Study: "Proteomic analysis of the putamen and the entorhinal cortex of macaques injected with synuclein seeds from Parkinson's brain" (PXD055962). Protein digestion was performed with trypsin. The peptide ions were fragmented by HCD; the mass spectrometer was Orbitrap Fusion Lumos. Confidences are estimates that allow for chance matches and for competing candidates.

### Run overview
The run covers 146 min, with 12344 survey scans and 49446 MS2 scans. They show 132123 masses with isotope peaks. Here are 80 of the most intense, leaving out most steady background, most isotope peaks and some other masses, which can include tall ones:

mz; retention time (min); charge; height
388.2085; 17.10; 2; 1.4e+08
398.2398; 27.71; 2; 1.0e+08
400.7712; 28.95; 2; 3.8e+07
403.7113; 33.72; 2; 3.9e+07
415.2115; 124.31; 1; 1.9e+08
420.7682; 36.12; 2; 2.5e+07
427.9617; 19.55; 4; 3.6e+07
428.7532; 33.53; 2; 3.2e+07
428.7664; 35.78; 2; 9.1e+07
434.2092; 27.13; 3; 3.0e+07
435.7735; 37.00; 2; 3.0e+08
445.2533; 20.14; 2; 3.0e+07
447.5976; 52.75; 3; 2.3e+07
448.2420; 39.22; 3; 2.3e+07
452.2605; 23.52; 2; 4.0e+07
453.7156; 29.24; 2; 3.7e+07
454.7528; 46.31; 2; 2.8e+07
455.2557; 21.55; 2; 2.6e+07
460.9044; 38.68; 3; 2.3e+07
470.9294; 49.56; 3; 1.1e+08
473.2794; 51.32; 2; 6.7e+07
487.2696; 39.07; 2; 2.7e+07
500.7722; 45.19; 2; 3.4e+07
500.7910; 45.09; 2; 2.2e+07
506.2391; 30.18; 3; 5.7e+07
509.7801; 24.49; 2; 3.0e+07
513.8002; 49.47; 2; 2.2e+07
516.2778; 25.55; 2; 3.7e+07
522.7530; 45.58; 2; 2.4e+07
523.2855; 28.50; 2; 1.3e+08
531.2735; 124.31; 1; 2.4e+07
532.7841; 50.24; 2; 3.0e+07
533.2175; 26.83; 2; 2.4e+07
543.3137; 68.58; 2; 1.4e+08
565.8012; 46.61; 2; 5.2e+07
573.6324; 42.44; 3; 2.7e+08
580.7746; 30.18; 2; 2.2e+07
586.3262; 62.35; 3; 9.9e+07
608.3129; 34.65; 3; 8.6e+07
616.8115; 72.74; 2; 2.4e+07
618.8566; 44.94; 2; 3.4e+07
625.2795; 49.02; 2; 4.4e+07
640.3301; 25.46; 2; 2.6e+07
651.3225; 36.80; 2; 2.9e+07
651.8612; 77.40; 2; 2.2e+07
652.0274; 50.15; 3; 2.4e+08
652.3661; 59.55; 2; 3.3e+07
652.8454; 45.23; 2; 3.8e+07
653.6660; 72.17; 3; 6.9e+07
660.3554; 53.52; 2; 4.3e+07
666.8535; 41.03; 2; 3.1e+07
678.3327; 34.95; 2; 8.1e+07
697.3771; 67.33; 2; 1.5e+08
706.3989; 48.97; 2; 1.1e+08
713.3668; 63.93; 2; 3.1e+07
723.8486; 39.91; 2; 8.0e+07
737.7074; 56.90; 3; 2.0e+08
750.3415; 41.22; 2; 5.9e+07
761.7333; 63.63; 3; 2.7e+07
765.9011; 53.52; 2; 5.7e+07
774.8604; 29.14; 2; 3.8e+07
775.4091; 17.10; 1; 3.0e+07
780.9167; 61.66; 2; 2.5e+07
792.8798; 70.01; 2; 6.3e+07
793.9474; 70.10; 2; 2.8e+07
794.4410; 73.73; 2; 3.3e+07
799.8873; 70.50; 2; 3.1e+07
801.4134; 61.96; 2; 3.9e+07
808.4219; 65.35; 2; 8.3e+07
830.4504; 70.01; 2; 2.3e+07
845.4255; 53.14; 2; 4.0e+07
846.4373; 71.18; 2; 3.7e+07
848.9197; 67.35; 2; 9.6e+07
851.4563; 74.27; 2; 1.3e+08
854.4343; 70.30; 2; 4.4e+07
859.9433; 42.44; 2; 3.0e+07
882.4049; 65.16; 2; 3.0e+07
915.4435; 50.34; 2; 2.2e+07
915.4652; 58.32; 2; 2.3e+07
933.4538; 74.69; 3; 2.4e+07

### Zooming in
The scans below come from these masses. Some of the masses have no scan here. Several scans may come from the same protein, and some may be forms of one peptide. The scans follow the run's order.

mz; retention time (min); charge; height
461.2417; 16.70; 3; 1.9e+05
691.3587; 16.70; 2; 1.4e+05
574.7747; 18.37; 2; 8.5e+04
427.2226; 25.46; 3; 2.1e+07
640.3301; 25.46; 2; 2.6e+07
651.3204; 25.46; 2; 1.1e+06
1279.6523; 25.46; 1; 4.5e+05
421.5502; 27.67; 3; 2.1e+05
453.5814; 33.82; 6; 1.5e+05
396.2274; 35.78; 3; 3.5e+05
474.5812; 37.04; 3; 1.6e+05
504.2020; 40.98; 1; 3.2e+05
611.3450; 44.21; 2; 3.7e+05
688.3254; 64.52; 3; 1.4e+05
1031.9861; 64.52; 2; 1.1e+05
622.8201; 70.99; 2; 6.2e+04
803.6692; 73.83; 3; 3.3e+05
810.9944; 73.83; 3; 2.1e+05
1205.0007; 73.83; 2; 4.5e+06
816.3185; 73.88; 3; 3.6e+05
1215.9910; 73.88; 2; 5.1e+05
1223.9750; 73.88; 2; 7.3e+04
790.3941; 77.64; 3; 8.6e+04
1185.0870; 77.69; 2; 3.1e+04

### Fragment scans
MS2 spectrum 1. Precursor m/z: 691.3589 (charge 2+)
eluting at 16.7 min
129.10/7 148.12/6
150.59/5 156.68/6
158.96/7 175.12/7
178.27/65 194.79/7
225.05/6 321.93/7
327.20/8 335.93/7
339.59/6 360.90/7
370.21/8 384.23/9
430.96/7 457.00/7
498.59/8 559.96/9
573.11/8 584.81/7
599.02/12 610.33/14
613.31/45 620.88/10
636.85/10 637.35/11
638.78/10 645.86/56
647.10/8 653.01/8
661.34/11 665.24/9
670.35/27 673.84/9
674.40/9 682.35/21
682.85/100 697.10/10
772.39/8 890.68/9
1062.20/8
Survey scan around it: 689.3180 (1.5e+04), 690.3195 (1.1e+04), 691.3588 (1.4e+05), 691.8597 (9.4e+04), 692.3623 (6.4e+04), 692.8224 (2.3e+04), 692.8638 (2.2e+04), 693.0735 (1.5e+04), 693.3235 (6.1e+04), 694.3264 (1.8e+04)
Peaks accounted for: 175.12 y1, 384.23 b3, 610.33 b5, 682.35 p-H2O++, 682.85 p-NH3++, 772.39 y6
Putative IDs: {"VQRPEPSC[Carbamidomethyl]RPR": "very likely, 90%"}
From: Microtubule associated protein 6 (MAP6, A0A8I5NZJ8, Papio anubis)

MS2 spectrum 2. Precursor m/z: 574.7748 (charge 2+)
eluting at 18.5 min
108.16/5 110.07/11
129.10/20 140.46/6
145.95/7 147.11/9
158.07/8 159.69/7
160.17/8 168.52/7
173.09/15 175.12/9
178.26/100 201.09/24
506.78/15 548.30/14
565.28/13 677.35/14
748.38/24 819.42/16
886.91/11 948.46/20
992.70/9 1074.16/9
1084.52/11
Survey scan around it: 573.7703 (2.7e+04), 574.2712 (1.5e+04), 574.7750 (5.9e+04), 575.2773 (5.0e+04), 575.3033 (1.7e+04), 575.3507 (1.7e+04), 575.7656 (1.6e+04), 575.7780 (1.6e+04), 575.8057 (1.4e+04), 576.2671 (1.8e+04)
Peaks accounted for: 129.10 y1-H2O, 147.11 y1, 173.09 a2, 201.09 b2, 548.30 y6, 677.35 y7, 748.38 y8, 819.42 y9, 948.46 y10
Putative IDs: {"AEEAAEAASATK": "near certain, 99%"}
From: PNMA family member 6F (PNMA6F, A0A2I3MY93, Papio anubis)

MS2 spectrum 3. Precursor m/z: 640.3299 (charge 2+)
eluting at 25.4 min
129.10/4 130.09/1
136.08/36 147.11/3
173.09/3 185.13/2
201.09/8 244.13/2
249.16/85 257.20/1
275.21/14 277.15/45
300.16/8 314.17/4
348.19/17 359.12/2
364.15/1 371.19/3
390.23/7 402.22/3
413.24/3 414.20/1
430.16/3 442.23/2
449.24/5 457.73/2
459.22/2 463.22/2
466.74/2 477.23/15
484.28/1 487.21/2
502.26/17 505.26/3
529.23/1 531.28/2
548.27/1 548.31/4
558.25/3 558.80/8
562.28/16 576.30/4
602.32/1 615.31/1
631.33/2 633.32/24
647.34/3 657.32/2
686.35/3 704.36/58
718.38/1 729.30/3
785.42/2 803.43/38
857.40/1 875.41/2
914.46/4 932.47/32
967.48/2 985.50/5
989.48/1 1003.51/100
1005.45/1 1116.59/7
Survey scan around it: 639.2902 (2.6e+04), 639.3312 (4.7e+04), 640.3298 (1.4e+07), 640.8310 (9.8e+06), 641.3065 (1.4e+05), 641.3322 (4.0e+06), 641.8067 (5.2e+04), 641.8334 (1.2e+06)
Peaks accounted for: 129.10 y1-H2O, 130.09 y1-NH3, 136.08 Imm-Y, 147.11 y1, 173.09 AE-CO internal, 185.13 LA internal, 201.09 AE internal, 244.13 DK internal, 249.16 a2, 257.20 y2-H2O, 275.21 y2, 277.15 b2, 300.16 AEV internal, 314.17 LAE internal, 348.19 b3, 359.12 AGDD internal, 371.19 AEVA internal, 390.23 y3, 402.22 y8++, 413.24 LAEV internal, 449.24 a4, 457.73 y9-H2O++, 459.22 b4-H2O, 466.74 y9++, 477.23 b4, 502.26 y10++, 505.26 y4, 548.31 a5, 558.80 y11++, 562.28 y5, 576.30 b5, 615.31 y6-H2O, 631.33 p-H2O++, 633.32 y6, 647.34 b6, 686.35 y7-H2O, 704.36 y7, 718.38 b7, 785.42 y8-H2O, 803.43 y8, 914.46 y9-H2O, 932.47 y9, 985.50 y10-H2O, 1003.51 y10, 1005.45 b10, 1116.59 y11
Putative IDs: {"YLAEVAAGDDKK": "near certain, 99%"}
From: 14-3-3 domain-containing protein (A0A096NQ71, Papio anubis)

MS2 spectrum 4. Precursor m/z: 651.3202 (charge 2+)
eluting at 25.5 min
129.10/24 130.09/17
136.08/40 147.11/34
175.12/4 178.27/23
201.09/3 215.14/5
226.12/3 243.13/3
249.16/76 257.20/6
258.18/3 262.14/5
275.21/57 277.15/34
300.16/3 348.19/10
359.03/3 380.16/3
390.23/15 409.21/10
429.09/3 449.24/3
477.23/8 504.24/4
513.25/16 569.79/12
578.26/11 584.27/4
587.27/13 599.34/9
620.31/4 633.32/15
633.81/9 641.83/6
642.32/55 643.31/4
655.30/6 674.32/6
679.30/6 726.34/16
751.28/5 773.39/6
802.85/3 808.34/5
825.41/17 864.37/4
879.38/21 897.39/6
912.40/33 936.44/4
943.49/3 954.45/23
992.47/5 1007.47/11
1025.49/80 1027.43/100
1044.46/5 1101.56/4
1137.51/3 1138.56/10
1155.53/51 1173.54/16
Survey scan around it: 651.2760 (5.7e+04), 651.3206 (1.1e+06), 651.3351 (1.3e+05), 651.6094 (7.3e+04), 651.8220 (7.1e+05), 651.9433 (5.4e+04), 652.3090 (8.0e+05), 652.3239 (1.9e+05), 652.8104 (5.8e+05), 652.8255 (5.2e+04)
Against scan 3, this peptide measures about 21.98 Da heavier. Recurring here: that scan's b2, b3, b4, y1, y2 and y3. Shifted by that mass: that scan's b10 to 1027.43, y5 to 584.27, y6 to 655.30, y7 to 726.34, y8 to 825.41.
Peaks accounted for: 129.10 y1-H2O, 130.09 y1-NH3, 136.08 Imm-Y, 147.11 y1, 201.09 AE internal, 249.16 a2, 257.20 y2-H2O, 258.18 y2-NH3, 275.21 y2, 277.15 b2, 300.16 AEV internal, 348.19 b3, 390.23 y3, 449.24 a4, 477.23 b4, 504.24 y10-H2O++, 513.25 y10++, 569.79 y11++, 578.26 b11++, 584.27 y5, 642.32 p-H2O++, 655.30 y6, 726.34 y7, 825.41 y8, 912.40 b9, 936.44 y9-H2O, 954.45 y9, 1007.47 y10-H2O, 1025.49 y10, 1027.43 b10, 1137.51 b11-H2O, 1138.56 y11, 1155.53 b11
Putative IDs: {"YLAEVAAGDDKK + a sodium ion in place of a proton (+21.982 Da) (site open)": "very likely, 90%"}
From: 14-3-3 domain-containing protein (A0A096NQ71, Papio anubis)

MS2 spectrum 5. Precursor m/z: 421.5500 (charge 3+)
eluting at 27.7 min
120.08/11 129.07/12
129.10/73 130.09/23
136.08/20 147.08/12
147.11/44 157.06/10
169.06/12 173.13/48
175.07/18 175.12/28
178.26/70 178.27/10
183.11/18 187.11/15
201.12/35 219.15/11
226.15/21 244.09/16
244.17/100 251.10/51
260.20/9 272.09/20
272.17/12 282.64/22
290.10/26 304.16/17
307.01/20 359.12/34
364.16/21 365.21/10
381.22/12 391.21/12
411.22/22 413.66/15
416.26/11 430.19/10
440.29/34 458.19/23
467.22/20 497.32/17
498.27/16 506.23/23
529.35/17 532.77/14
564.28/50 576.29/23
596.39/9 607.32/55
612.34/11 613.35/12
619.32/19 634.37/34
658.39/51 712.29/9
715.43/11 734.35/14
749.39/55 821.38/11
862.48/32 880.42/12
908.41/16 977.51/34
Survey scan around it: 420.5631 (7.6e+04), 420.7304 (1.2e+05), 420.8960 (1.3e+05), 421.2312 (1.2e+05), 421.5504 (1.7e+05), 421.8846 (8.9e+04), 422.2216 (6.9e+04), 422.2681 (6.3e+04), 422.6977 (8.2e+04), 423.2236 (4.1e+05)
Peaks accounted for: 129.10 y1-H2O, 130.09 y1-NH3, 147.11 y1, 226.15 y2-H2O, 244.09 b2, 244.17 y2, 304.16 y5++, 359.12 b3, 364.16 PEH internal, 381.22 y3, 430.19 a4, 458.19 b4, 607.32 y5
Putative IDs: {"DQDVVVPEHPK": "near certain, 99%"}
From: Microtubule associated protein 6 (MAP6, A0A8I5NZJ8, Papio anubis)
Apparently also in the isolation window: ISSDLDGHPVPK (3+, m/z 422.22): 201.12 b2, 440.29 y4, 634.37 y6, 749.39 y7, 862.48 y8, 977.51 y9

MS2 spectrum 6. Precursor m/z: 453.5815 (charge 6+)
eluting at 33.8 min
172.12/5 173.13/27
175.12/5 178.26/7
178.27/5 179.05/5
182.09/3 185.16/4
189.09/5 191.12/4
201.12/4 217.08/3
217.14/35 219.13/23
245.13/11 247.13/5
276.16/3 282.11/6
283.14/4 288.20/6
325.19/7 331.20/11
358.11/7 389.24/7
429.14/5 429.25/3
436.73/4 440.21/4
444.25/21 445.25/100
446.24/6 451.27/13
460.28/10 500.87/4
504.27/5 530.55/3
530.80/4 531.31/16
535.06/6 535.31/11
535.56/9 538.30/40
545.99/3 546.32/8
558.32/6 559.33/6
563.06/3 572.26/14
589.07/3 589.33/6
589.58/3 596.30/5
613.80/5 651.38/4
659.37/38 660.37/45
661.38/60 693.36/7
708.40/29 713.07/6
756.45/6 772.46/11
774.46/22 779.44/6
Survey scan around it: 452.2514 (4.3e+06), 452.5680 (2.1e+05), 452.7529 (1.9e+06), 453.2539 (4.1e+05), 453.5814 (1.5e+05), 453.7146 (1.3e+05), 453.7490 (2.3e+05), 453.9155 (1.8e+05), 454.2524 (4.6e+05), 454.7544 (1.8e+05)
Peaks accounted for: 173.13 a2, 201.12 b2, 545.99 y15+++, 546.32 y5, 693.36 b12-H2O++, 713.07 y19+++
Putative IDs: {"SLYSEPFKEPPKVEKPSVQSSKPK": "toss-up, 60%"}
From: Microtubule associated protein 6 (MAP6, A0A8I5NZJ8, Papio anubis), if the peptide is right
Apparently also in the isolation window: QAGLSYIR (2+, m/z 454.25): 175.12 y1, 288.20 y2, 451.27 y3, 538.30 y4, 651.38 y5, 708.40 y6, 779.44 y7

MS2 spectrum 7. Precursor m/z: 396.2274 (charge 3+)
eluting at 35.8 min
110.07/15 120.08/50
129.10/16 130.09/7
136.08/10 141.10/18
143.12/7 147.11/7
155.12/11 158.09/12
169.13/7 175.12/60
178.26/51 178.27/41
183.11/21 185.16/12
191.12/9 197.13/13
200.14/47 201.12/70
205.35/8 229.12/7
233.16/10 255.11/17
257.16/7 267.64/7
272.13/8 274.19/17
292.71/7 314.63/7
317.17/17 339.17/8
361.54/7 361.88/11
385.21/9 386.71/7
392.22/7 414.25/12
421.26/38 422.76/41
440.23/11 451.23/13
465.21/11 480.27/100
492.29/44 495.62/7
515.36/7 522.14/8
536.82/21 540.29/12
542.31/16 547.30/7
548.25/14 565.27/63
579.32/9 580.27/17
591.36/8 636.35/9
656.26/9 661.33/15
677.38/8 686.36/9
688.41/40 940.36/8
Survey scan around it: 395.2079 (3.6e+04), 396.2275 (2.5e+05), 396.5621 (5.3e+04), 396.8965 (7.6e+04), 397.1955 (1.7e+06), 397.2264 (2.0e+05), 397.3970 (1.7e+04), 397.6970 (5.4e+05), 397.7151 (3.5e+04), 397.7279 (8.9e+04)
Peaks accounted for: 120.08 Imm-F, 158.09 y1-NH3, 169.13 PV-CO internal, 175.12 y1, 197.13 PV internal, 200.14 a2, 201.12 ID-CO internal, 229.12 ID internal, 257.16 y2-NH3, 272.13 DR internal, 274.19 y2, 414.25 y7-NH3++, 421.26 y3, 422.76 y7++, 480.27 y8++, 492.29 y4, 536.82 y9++, 591.36 y5, 677.38 b6-H2O, 688.41 y6
Putative IDs: {"NIDRPVAFVR": "near certain, 99%"}
From: SRA stem-loop-interacting RNA-binding protein, mitochondrial (SLIRP, A0A096NSA2, Papio anubis)

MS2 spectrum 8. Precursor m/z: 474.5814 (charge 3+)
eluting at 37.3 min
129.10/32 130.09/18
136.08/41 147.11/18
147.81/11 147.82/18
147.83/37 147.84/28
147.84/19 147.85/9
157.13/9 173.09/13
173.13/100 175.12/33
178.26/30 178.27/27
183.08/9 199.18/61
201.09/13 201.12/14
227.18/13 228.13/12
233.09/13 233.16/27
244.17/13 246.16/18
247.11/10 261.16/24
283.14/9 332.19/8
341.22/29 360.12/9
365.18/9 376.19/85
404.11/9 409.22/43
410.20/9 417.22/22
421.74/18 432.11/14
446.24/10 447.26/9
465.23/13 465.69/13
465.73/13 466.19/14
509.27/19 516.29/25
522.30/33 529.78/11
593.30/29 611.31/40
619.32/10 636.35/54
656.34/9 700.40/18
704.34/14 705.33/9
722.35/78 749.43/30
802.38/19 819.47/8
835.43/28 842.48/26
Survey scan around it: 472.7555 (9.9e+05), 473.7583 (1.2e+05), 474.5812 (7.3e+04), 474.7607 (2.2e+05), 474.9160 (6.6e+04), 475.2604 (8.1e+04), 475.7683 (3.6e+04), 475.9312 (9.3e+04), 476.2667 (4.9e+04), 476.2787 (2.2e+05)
Peaks accounted for: 129.10 y1-H2O, 130.09 y1-NH3, 136.08 Imm-Y, 147.11 y1, 173.13 a2, 201.12 b2, 244.17 y2, 341.22 y3, 421.74 y7++, 529.78 y9++, 611.31 y10++, 842.48 y7
Putative IDs: {"SLYSEPFKEPPK": "near certain, 99%"}
From: Microtubule associated protein 6 (MAP6, A0A8I5NZJ8, Papio anubis)
Apparently also in the isolation window: LLEFNQGK (2+, m/z 474.76): 227.18 b2, 332.19 y3, 446.24 y4, 593.30 y5, 722.35 y6, 835.43 y7

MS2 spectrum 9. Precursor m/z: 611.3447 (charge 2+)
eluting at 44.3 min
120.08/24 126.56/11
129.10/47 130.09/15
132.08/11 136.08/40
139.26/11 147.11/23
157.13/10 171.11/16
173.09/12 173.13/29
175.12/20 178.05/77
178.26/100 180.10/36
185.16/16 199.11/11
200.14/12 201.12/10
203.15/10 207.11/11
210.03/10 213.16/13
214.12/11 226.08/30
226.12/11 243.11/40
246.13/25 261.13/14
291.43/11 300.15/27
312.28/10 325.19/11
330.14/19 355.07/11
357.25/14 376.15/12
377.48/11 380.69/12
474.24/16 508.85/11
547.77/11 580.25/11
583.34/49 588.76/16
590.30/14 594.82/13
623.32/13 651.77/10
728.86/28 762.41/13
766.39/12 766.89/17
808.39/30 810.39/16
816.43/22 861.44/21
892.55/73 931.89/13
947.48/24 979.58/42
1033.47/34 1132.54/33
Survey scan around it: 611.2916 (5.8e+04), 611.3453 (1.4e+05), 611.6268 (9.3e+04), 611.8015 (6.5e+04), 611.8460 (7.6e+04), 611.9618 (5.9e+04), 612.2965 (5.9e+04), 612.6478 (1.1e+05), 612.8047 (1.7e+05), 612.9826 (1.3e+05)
Peaks accounted for: 129.10 y1-H2O, 130.09 y1-NH3, 147.11 y1, 226.08 b2-NH3, 243.11 b2, 330.14 b3, 357.25 y3, 583.34 y5, 892.55 y8, 979.58 y9
Putative IDs: {"NQSPIVPEPLK": "near certain, 99%"}
From: Microtubule associated protein 6 (MAP6, A0A8I5NZJ8, Papio anubis)

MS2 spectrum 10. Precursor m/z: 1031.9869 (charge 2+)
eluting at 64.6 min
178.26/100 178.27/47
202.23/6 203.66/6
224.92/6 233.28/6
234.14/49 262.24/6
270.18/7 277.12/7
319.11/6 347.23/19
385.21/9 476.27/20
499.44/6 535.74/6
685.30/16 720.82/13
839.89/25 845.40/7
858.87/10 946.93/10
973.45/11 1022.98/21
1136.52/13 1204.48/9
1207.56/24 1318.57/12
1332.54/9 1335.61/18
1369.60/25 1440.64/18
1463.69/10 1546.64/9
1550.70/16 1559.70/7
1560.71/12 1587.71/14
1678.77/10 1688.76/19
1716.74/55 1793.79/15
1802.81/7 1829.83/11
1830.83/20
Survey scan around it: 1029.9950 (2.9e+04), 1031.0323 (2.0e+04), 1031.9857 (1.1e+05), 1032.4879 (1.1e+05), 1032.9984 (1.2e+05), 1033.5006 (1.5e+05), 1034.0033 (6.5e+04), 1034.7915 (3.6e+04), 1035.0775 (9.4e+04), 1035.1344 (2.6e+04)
Peaks accounted for: 234.14 y2, 270.18 b3, 277.12 FE internal, 347.23 y3, 385.21 b4, 476.27 y4, 839.89 y14++, 845.40 y7, 946.93 y16++, 973.45 y8, 1022.98 p-H2O++, 1136.52 y9, 1207.56 y10, 1335.61 y11, 1369.60 b12, 1440.64 b13, 1463.69 y12, 1550.70 y13, 1587.71 b14, 1678.77 y14, 1688.76 a15, 1716.74 b15, 1793.79 y15, 1829.83 b16, 1830.83 b16 13C
Putative IDs: {"GIVDQSQQAYQEAFEISK with a sodium ion in place of a proton (+21.982 Da) (unlocalised)": "very likely, 90%"}
From: 14-3-3 domain-containing protein (A0A096NQ71, Papio anubis)

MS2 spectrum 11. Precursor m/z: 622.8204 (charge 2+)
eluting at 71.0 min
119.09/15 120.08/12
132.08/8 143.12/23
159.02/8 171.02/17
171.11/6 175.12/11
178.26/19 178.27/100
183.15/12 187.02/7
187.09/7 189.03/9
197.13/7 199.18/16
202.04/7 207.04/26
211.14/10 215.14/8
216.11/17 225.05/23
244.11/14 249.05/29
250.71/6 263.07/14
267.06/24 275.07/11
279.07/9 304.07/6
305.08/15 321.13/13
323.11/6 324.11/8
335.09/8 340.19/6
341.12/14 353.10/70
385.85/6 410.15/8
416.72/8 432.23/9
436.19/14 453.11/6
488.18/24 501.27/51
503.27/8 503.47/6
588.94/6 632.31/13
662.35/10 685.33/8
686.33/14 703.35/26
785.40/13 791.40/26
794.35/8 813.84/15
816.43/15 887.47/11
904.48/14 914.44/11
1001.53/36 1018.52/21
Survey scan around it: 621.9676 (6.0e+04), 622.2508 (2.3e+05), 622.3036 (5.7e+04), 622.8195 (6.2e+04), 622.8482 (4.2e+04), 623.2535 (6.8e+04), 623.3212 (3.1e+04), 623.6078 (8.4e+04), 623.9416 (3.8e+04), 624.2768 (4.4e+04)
Peaks accounted for: 216.11 a2, 244.11 b2, 436.19 y3, 501.27 y8++, 662.35 y5, 791.40 y6, 904.48 y7, 1001.53 y8
Putative IDs: {"GWPLELLC[Carbamidomethyl]EK": "very likely, 95%"}
From: Interleukin enhancer binding factor 3 (ILF3, A0A2I3MBY8, Papio anubis)

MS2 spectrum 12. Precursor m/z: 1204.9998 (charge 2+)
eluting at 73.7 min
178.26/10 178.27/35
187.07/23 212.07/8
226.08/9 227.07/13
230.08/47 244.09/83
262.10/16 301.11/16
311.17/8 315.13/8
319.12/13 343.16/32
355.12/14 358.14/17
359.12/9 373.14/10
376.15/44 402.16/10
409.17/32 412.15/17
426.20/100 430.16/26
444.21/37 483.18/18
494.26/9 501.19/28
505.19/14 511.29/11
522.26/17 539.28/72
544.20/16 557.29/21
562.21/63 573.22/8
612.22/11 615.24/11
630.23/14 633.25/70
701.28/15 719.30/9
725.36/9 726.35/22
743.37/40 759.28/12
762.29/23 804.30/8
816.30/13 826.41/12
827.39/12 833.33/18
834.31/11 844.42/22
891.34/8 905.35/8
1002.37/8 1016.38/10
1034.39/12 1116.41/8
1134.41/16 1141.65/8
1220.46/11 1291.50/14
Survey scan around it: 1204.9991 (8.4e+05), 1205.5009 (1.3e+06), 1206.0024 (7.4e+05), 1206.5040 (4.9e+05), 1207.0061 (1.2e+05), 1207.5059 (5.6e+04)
Peaks accounted for: 187.07 GE internal, 212.07 b2-H2O, 230.08 b2, 244.09 y2-H2O, 262.10 y2, 301.11 y3-H2O, 315.13 AGEG internal, 319.12 y3, 343.16 b3, 358.14 y4-H2O, 359.12 y4-NH3, 373.14 GDEA internal, 376.15 y4, 402.16 DTQG internal, 426.20 b4-H2O, 430.16 QGDE internal, 444.21 b4, 505.19 y5, 539.28 b5-H2O, 544.20 y6-H2O, 557.29 b5, 562.21 y6, 615.24 y7-H2O, 633.25 y7, 725.36 b6-H2O, 726.35 b6-NH3, 743.37 b6, 762.29 y8, 816.30 y9-NH3, 826.41 b7-H2O, 827.39 b7-NH3, 833.33 y9, 844.42 b7, 1116.41 y12-H2O, 1134.41 y12
Putative IDs: {"DNLTLWTSDTQGDEAEAGEGGEN": "near certain, 99%"}
From: 14-3-3 domain-containing protein (A0A096NQ71, Papio anubis)

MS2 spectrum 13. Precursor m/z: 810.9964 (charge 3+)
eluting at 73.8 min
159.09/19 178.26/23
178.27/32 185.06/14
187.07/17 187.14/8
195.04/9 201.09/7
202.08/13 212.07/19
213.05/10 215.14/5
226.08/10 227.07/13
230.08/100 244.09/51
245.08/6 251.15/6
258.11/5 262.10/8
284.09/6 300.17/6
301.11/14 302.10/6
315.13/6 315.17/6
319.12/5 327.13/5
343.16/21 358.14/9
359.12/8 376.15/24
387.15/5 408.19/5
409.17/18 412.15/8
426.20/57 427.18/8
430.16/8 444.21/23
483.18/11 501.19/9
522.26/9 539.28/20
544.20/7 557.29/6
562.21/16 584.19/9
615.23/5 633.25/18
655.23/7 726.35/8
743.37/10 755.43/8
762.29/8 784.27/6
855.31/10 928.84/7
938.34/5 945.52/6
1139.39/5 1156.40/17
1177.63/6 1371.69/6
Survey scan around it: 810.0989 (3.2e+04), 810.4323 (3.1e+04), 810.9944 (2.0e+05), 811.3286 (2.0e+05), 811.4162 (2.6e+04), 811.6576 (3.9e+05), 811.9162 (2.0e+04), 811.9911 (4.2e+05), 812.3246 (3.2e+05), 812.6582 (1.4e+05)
Compared with scan 12, the neutral mass is about 21.98 Da heavier. Recurring here: that scan's b2, b3, b4, b5, b6, y2, y3 and y4. Moved by the same mass: that scan's y6 to 584.19, y7 to 655.23, y8 to 784.27, y9 to 855.31, y12 to 1156.40.
Peaks accounted for: 159.09 Imm-W, 187.07 GE internal, 187.14 LT-CO internal, 201.09 EA internal, 202.08 a2, 212.07 b2-H2O, 213.05 b2-NH3, 215.14 LT internal, 230.08 b2, 244.09 y2-H2O, 245.08 y2-NH3, 258.11 EAG internal, 262.10 y2, 300.17 LW internal, 301.11 y3-H2O, 302.10 y3-NH3, 315.17 a3, 319.12 y3, 343.16 b3, 358.14 y4-H2O, 359.12 y4-NH3, 376.15 y4, 426.20 b4-H2O, 427.18 b4-NH3, 430.16 QGDE internal, 444.21 b4, 539.28 b5-H2O, 557.29 b5, 584.19 y6, 655.23 y7, 726.35 b6-NH3, 743.37 b6, 784.27 y8, 855.31 y9, 1156.40 y12
Putative IDs: {"DNLTLWTSDTQGDEAEAGEGGEN plus a sodium ion in place of a proton (+21.982 Da), site not determined": "very likely, 90%"}
From: 14-3-3 domain-containing protein (A0A096NQ71, Papio anubis)

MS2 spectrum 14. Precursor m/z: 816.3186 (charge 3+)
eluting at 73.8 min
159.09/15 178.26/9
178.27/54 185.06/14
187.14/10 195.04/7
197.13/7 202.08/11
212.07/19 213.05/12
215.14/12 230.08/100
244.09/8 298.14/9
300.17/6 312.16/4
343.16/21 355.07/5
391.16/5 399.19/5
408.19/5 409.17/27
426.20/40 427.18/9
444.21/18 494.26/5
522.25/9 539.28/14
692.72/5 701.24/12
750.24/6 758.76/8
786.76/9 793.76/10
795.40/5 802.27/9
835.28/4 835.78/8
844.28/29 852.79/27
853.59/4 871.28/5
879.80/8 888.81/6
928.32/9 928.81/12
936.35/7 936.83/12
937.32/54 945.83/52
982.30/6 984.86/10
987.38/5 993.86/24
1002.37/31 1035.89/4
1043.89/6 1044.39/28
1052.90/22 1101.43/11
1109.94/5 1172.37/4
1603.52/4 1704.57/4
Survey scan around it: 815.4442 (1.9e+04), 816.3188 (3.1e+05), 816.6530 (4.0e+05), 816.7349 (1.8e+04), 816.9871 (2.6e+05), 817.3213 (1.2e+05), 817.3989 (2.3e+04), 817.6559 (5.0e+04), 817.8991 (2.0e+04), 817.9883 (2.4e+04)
Peaks accounted for: 159.09 Imm-W, 202.08 a2, 212.07 b2-H2O, 213.05 b2-NH3, 230.08 b2, 244.09 y2-H2O, 343.16 b3, 426.20 b4-H2O, 427.18 b4-NH3, 444.21 b4, 539.28 b5-H2O, 871.28 y9, 982.30 y10-H2O, 1172.37 y12, 1603.52 y16, 1704.57 y17
Putative IDs: {"DNLTLWTSDTQGDEAEAGEGGEN and a calcium ion in place of two protons (+37.947 Da), position not fixed by the fragments": "toss-up, 40%"}
From: 14-3-3 domain-containing protein (A0A096NQ71, Papio anubis), if the peptide is right

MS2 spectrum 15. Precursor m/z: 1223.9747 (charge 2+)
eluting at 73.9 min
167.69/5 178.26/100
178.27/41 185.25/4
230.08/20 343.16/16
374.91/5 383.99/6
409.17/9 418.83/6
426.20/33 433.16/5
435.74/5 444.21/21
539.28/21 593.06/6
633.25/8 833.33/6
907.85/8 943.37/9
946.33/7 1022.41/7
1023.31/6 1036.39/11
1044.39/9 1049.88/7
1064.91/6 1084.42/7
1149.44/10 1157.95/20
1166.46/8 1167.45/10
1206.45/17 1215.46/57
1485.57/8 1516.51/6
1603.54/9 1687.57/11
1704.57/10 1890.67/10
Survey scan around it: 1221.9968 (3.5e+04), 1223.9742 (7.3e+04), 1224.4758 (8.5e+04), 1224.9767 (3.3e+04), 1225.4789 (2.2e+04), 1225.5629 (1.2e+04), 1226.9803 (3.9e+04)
Compared with scan 12, the neutral mass is about 37.95 Da heavier. The peaks in common include that scan's b2, b3, b4, y7 and y9.
Peaks accounted for: 230.08 b2, 343.16 b3, 426.20 b4-H2O, 444.21 b4, 539.28 b5-H2O, 633.25 y7, 833.33 y9, 1084.42 b9, 1167.45 b10-H2O, 1215.46 p-NH3++, 1485.57 b13, 1516.51 y15, 1603.54 y16, 1687.57 y17-NH3, 1704.57 y17, 1890.67 y18
Putative IDs: {"DNLTLWTSDTQGDEAEAGEGGEN and a calcium ion in place of two protons (+37.947 Da), position not fixed by the fragments": "very likely, 90%"}
From: 14-3-3 domain-containing protein (A0A096NQ71, Papio anubis)

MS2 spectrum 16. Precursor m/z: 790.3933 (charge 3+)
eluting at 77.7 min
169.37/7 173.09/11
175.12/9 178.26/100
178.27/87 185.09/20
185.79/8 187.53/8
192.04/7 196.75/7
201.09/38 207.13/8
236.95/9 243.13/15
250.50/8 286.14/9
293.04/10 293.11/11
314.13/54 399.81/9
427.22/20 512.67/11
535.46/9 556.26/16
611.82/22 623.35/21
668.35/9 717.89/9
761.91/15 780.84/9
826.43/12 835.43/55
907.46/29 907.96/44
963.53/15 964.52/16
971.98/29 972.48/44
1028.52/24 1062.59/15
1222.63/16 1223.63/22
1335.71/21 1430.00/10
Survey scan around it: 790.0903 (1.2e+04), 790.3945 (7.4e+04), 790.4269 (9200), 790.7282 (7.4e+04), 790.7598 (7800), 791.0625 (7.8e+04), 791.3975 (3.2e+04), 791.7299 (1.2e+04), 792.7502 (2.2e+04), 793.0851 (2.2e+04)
Peaks accounted for: 173.09 AE-CO internal, 175.12 y1, 185.09 b2, 201.09 AE internal, 243.13 EL internal, 286.14 a3, 293.11 EY internal, 314.13 b3, 427.22 b4, 556.26 b5, 611.82 y10++, 623.35 y5, 668.35 y11++, 717.89 y12++, 835.43 y7, 907.46 y15++, 907.96 y15++ 13C, 963.53 y8, 971.98 y16++, 972.48 y16++ 13C, 1028.52 y17++, 1062.59 y9, 1222.63 y10, 1223.63 y10 13C, 1335.71 y11
Putative IDs: {"[Acetyl]-AAELEYESVLC[Carbamidomethyl]VKPDVSVYR": "near certain, 99%"}
From: Adaptin ear-binding coat-associated protein 1 (NECAP1, A0A096N505, Papio anubis)

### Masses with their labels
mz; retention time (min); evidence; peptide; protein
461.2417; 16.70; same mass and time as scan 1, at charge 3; VQRPEPSC[Carbamidomethyl]RPR; MAP6
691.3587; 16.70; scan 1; VQRPEPSC[Carbamidomethyl]RPR; MAP6
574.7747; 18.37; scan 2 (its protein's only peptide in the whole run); AEEAAEAASATK; PNMA6F (rests on one peptide)
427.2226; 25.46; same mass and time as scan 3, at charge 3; YLAEVAAGDDKK; 14-3-3 domain-containing protein (A0A096NQ71)
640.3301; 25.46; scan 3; YLAEVAAGDDKK; 14-3-3 domain-containing protein (A0A096NQ71)
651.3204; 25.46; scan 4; YLAEVAAGDDKK plus a sodium ion in place of a proton (+21.982 Da), site not determined; 14-3-3 domain-containing protein (A0A096NQ71)
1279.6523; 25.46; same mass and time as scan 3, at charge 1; YLAEVAAGDDKK; 14-3-3 domain-containing protein (A0A096NQ71)
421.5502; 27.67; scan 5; DQDVVVPEHPK; MAP6
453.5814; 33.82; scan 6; SLYSEPFKEPPKVEKPSVQSSKPK (uncertain); MAP6, if the peptide is right
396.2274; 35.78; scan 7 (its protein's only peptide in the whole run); NIDRPVAFVR; SLIRP (rests on one peptide)
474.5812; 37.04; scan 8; SLYSEPFKEPPK; MAP6
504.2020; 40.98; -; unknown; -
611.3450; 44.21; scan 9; NQSPIVPEPLK; MAP6
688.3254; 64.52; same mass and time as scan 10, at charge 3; GIVDQSQQAYQEAFEISK and a sodium ion in place of a proton (+21.982 Da), position not fixed by the fragments; 14-3-3 domain-containing protein (A0A096NQ71)
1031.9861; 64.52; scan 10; GIVDQSQQAYQEAFEISK, carrying a sodium ion in place of a proton (+21.982 Da) at an undetermined site; 14-3-3 domain-containing protein (A0A096NQ71)
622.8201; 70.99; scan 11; GWPLELLC[Carbamidomethyl]EK; ILF3
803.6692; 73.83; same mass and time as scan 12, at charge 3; DNLTLWTSDTQGDEAEAGEGGEN; 14-3-3 domain-containing protein (A0A096NQ71)
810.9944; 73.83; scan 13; DNLTLWTSDTQGDEAEAGEGGEN with a sodium ion in place of a proton (+21.982 Da); the site is not settled; 14-3-3 domain-containing protein (A0A096NQ71)
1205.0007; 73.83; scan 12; DNLTLWTSDTQGDEAEAGEGGEN; 14-3-3 domain-containing protein (A0A096NQ71)
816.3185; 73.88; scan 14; DNLTLWTSDTQGDEAEAGEGGEN and a calcium ion in place of two protons (+37.947 Da), position not fixed by the fragments (only a guess); 14-3-3 domain-containing protein (A0A096NQ71), if the peptide is right
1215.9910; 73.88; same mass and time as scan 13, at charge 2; DNLTLWTSDTQGDEAEAGEGGEN with a sodium ion in place of a proton (+21.982 Da); the site is not settled; 14-3-3 domain-containing protein (A0A096NQ71)
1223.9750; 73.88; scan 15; DNLTLWTSDTQGDEAEAGEGGEN + a calcium ion in place of two protons (+37.947 Da) (site open); 14-3-3 domain-containing protein (A0A096NQ71)
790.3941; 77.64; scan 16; [Acetyl]-AAELEYESVLC[Carbamidomethyl]VKPDVSVYR; NECAP1
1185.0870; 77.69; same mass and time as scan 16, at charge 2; [Acetyl]-AAELEYESVLC[Carbamidomethyl]VKPDVSVYR; NECAP1

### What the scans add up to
- Scans 1, 5, 8 and 9: 4 peptides of Microtubule associated protein 6 (MAP6, A0A8I5NZJ8, Papio anubis). These scans cover residues 131-141, 363-374, 661-671 and 716-726 of its 792 residues. Scan 6 may belong here too.
- Scans 3, 4, 10, 12, 13 and 15: 3 peptides of 14-3-3 domain-containing protein (A0A096NQ71, Papio anubis). These scans cover residues 128-157 and 223-245 of its 245 residues. Scan 14 may belong here too.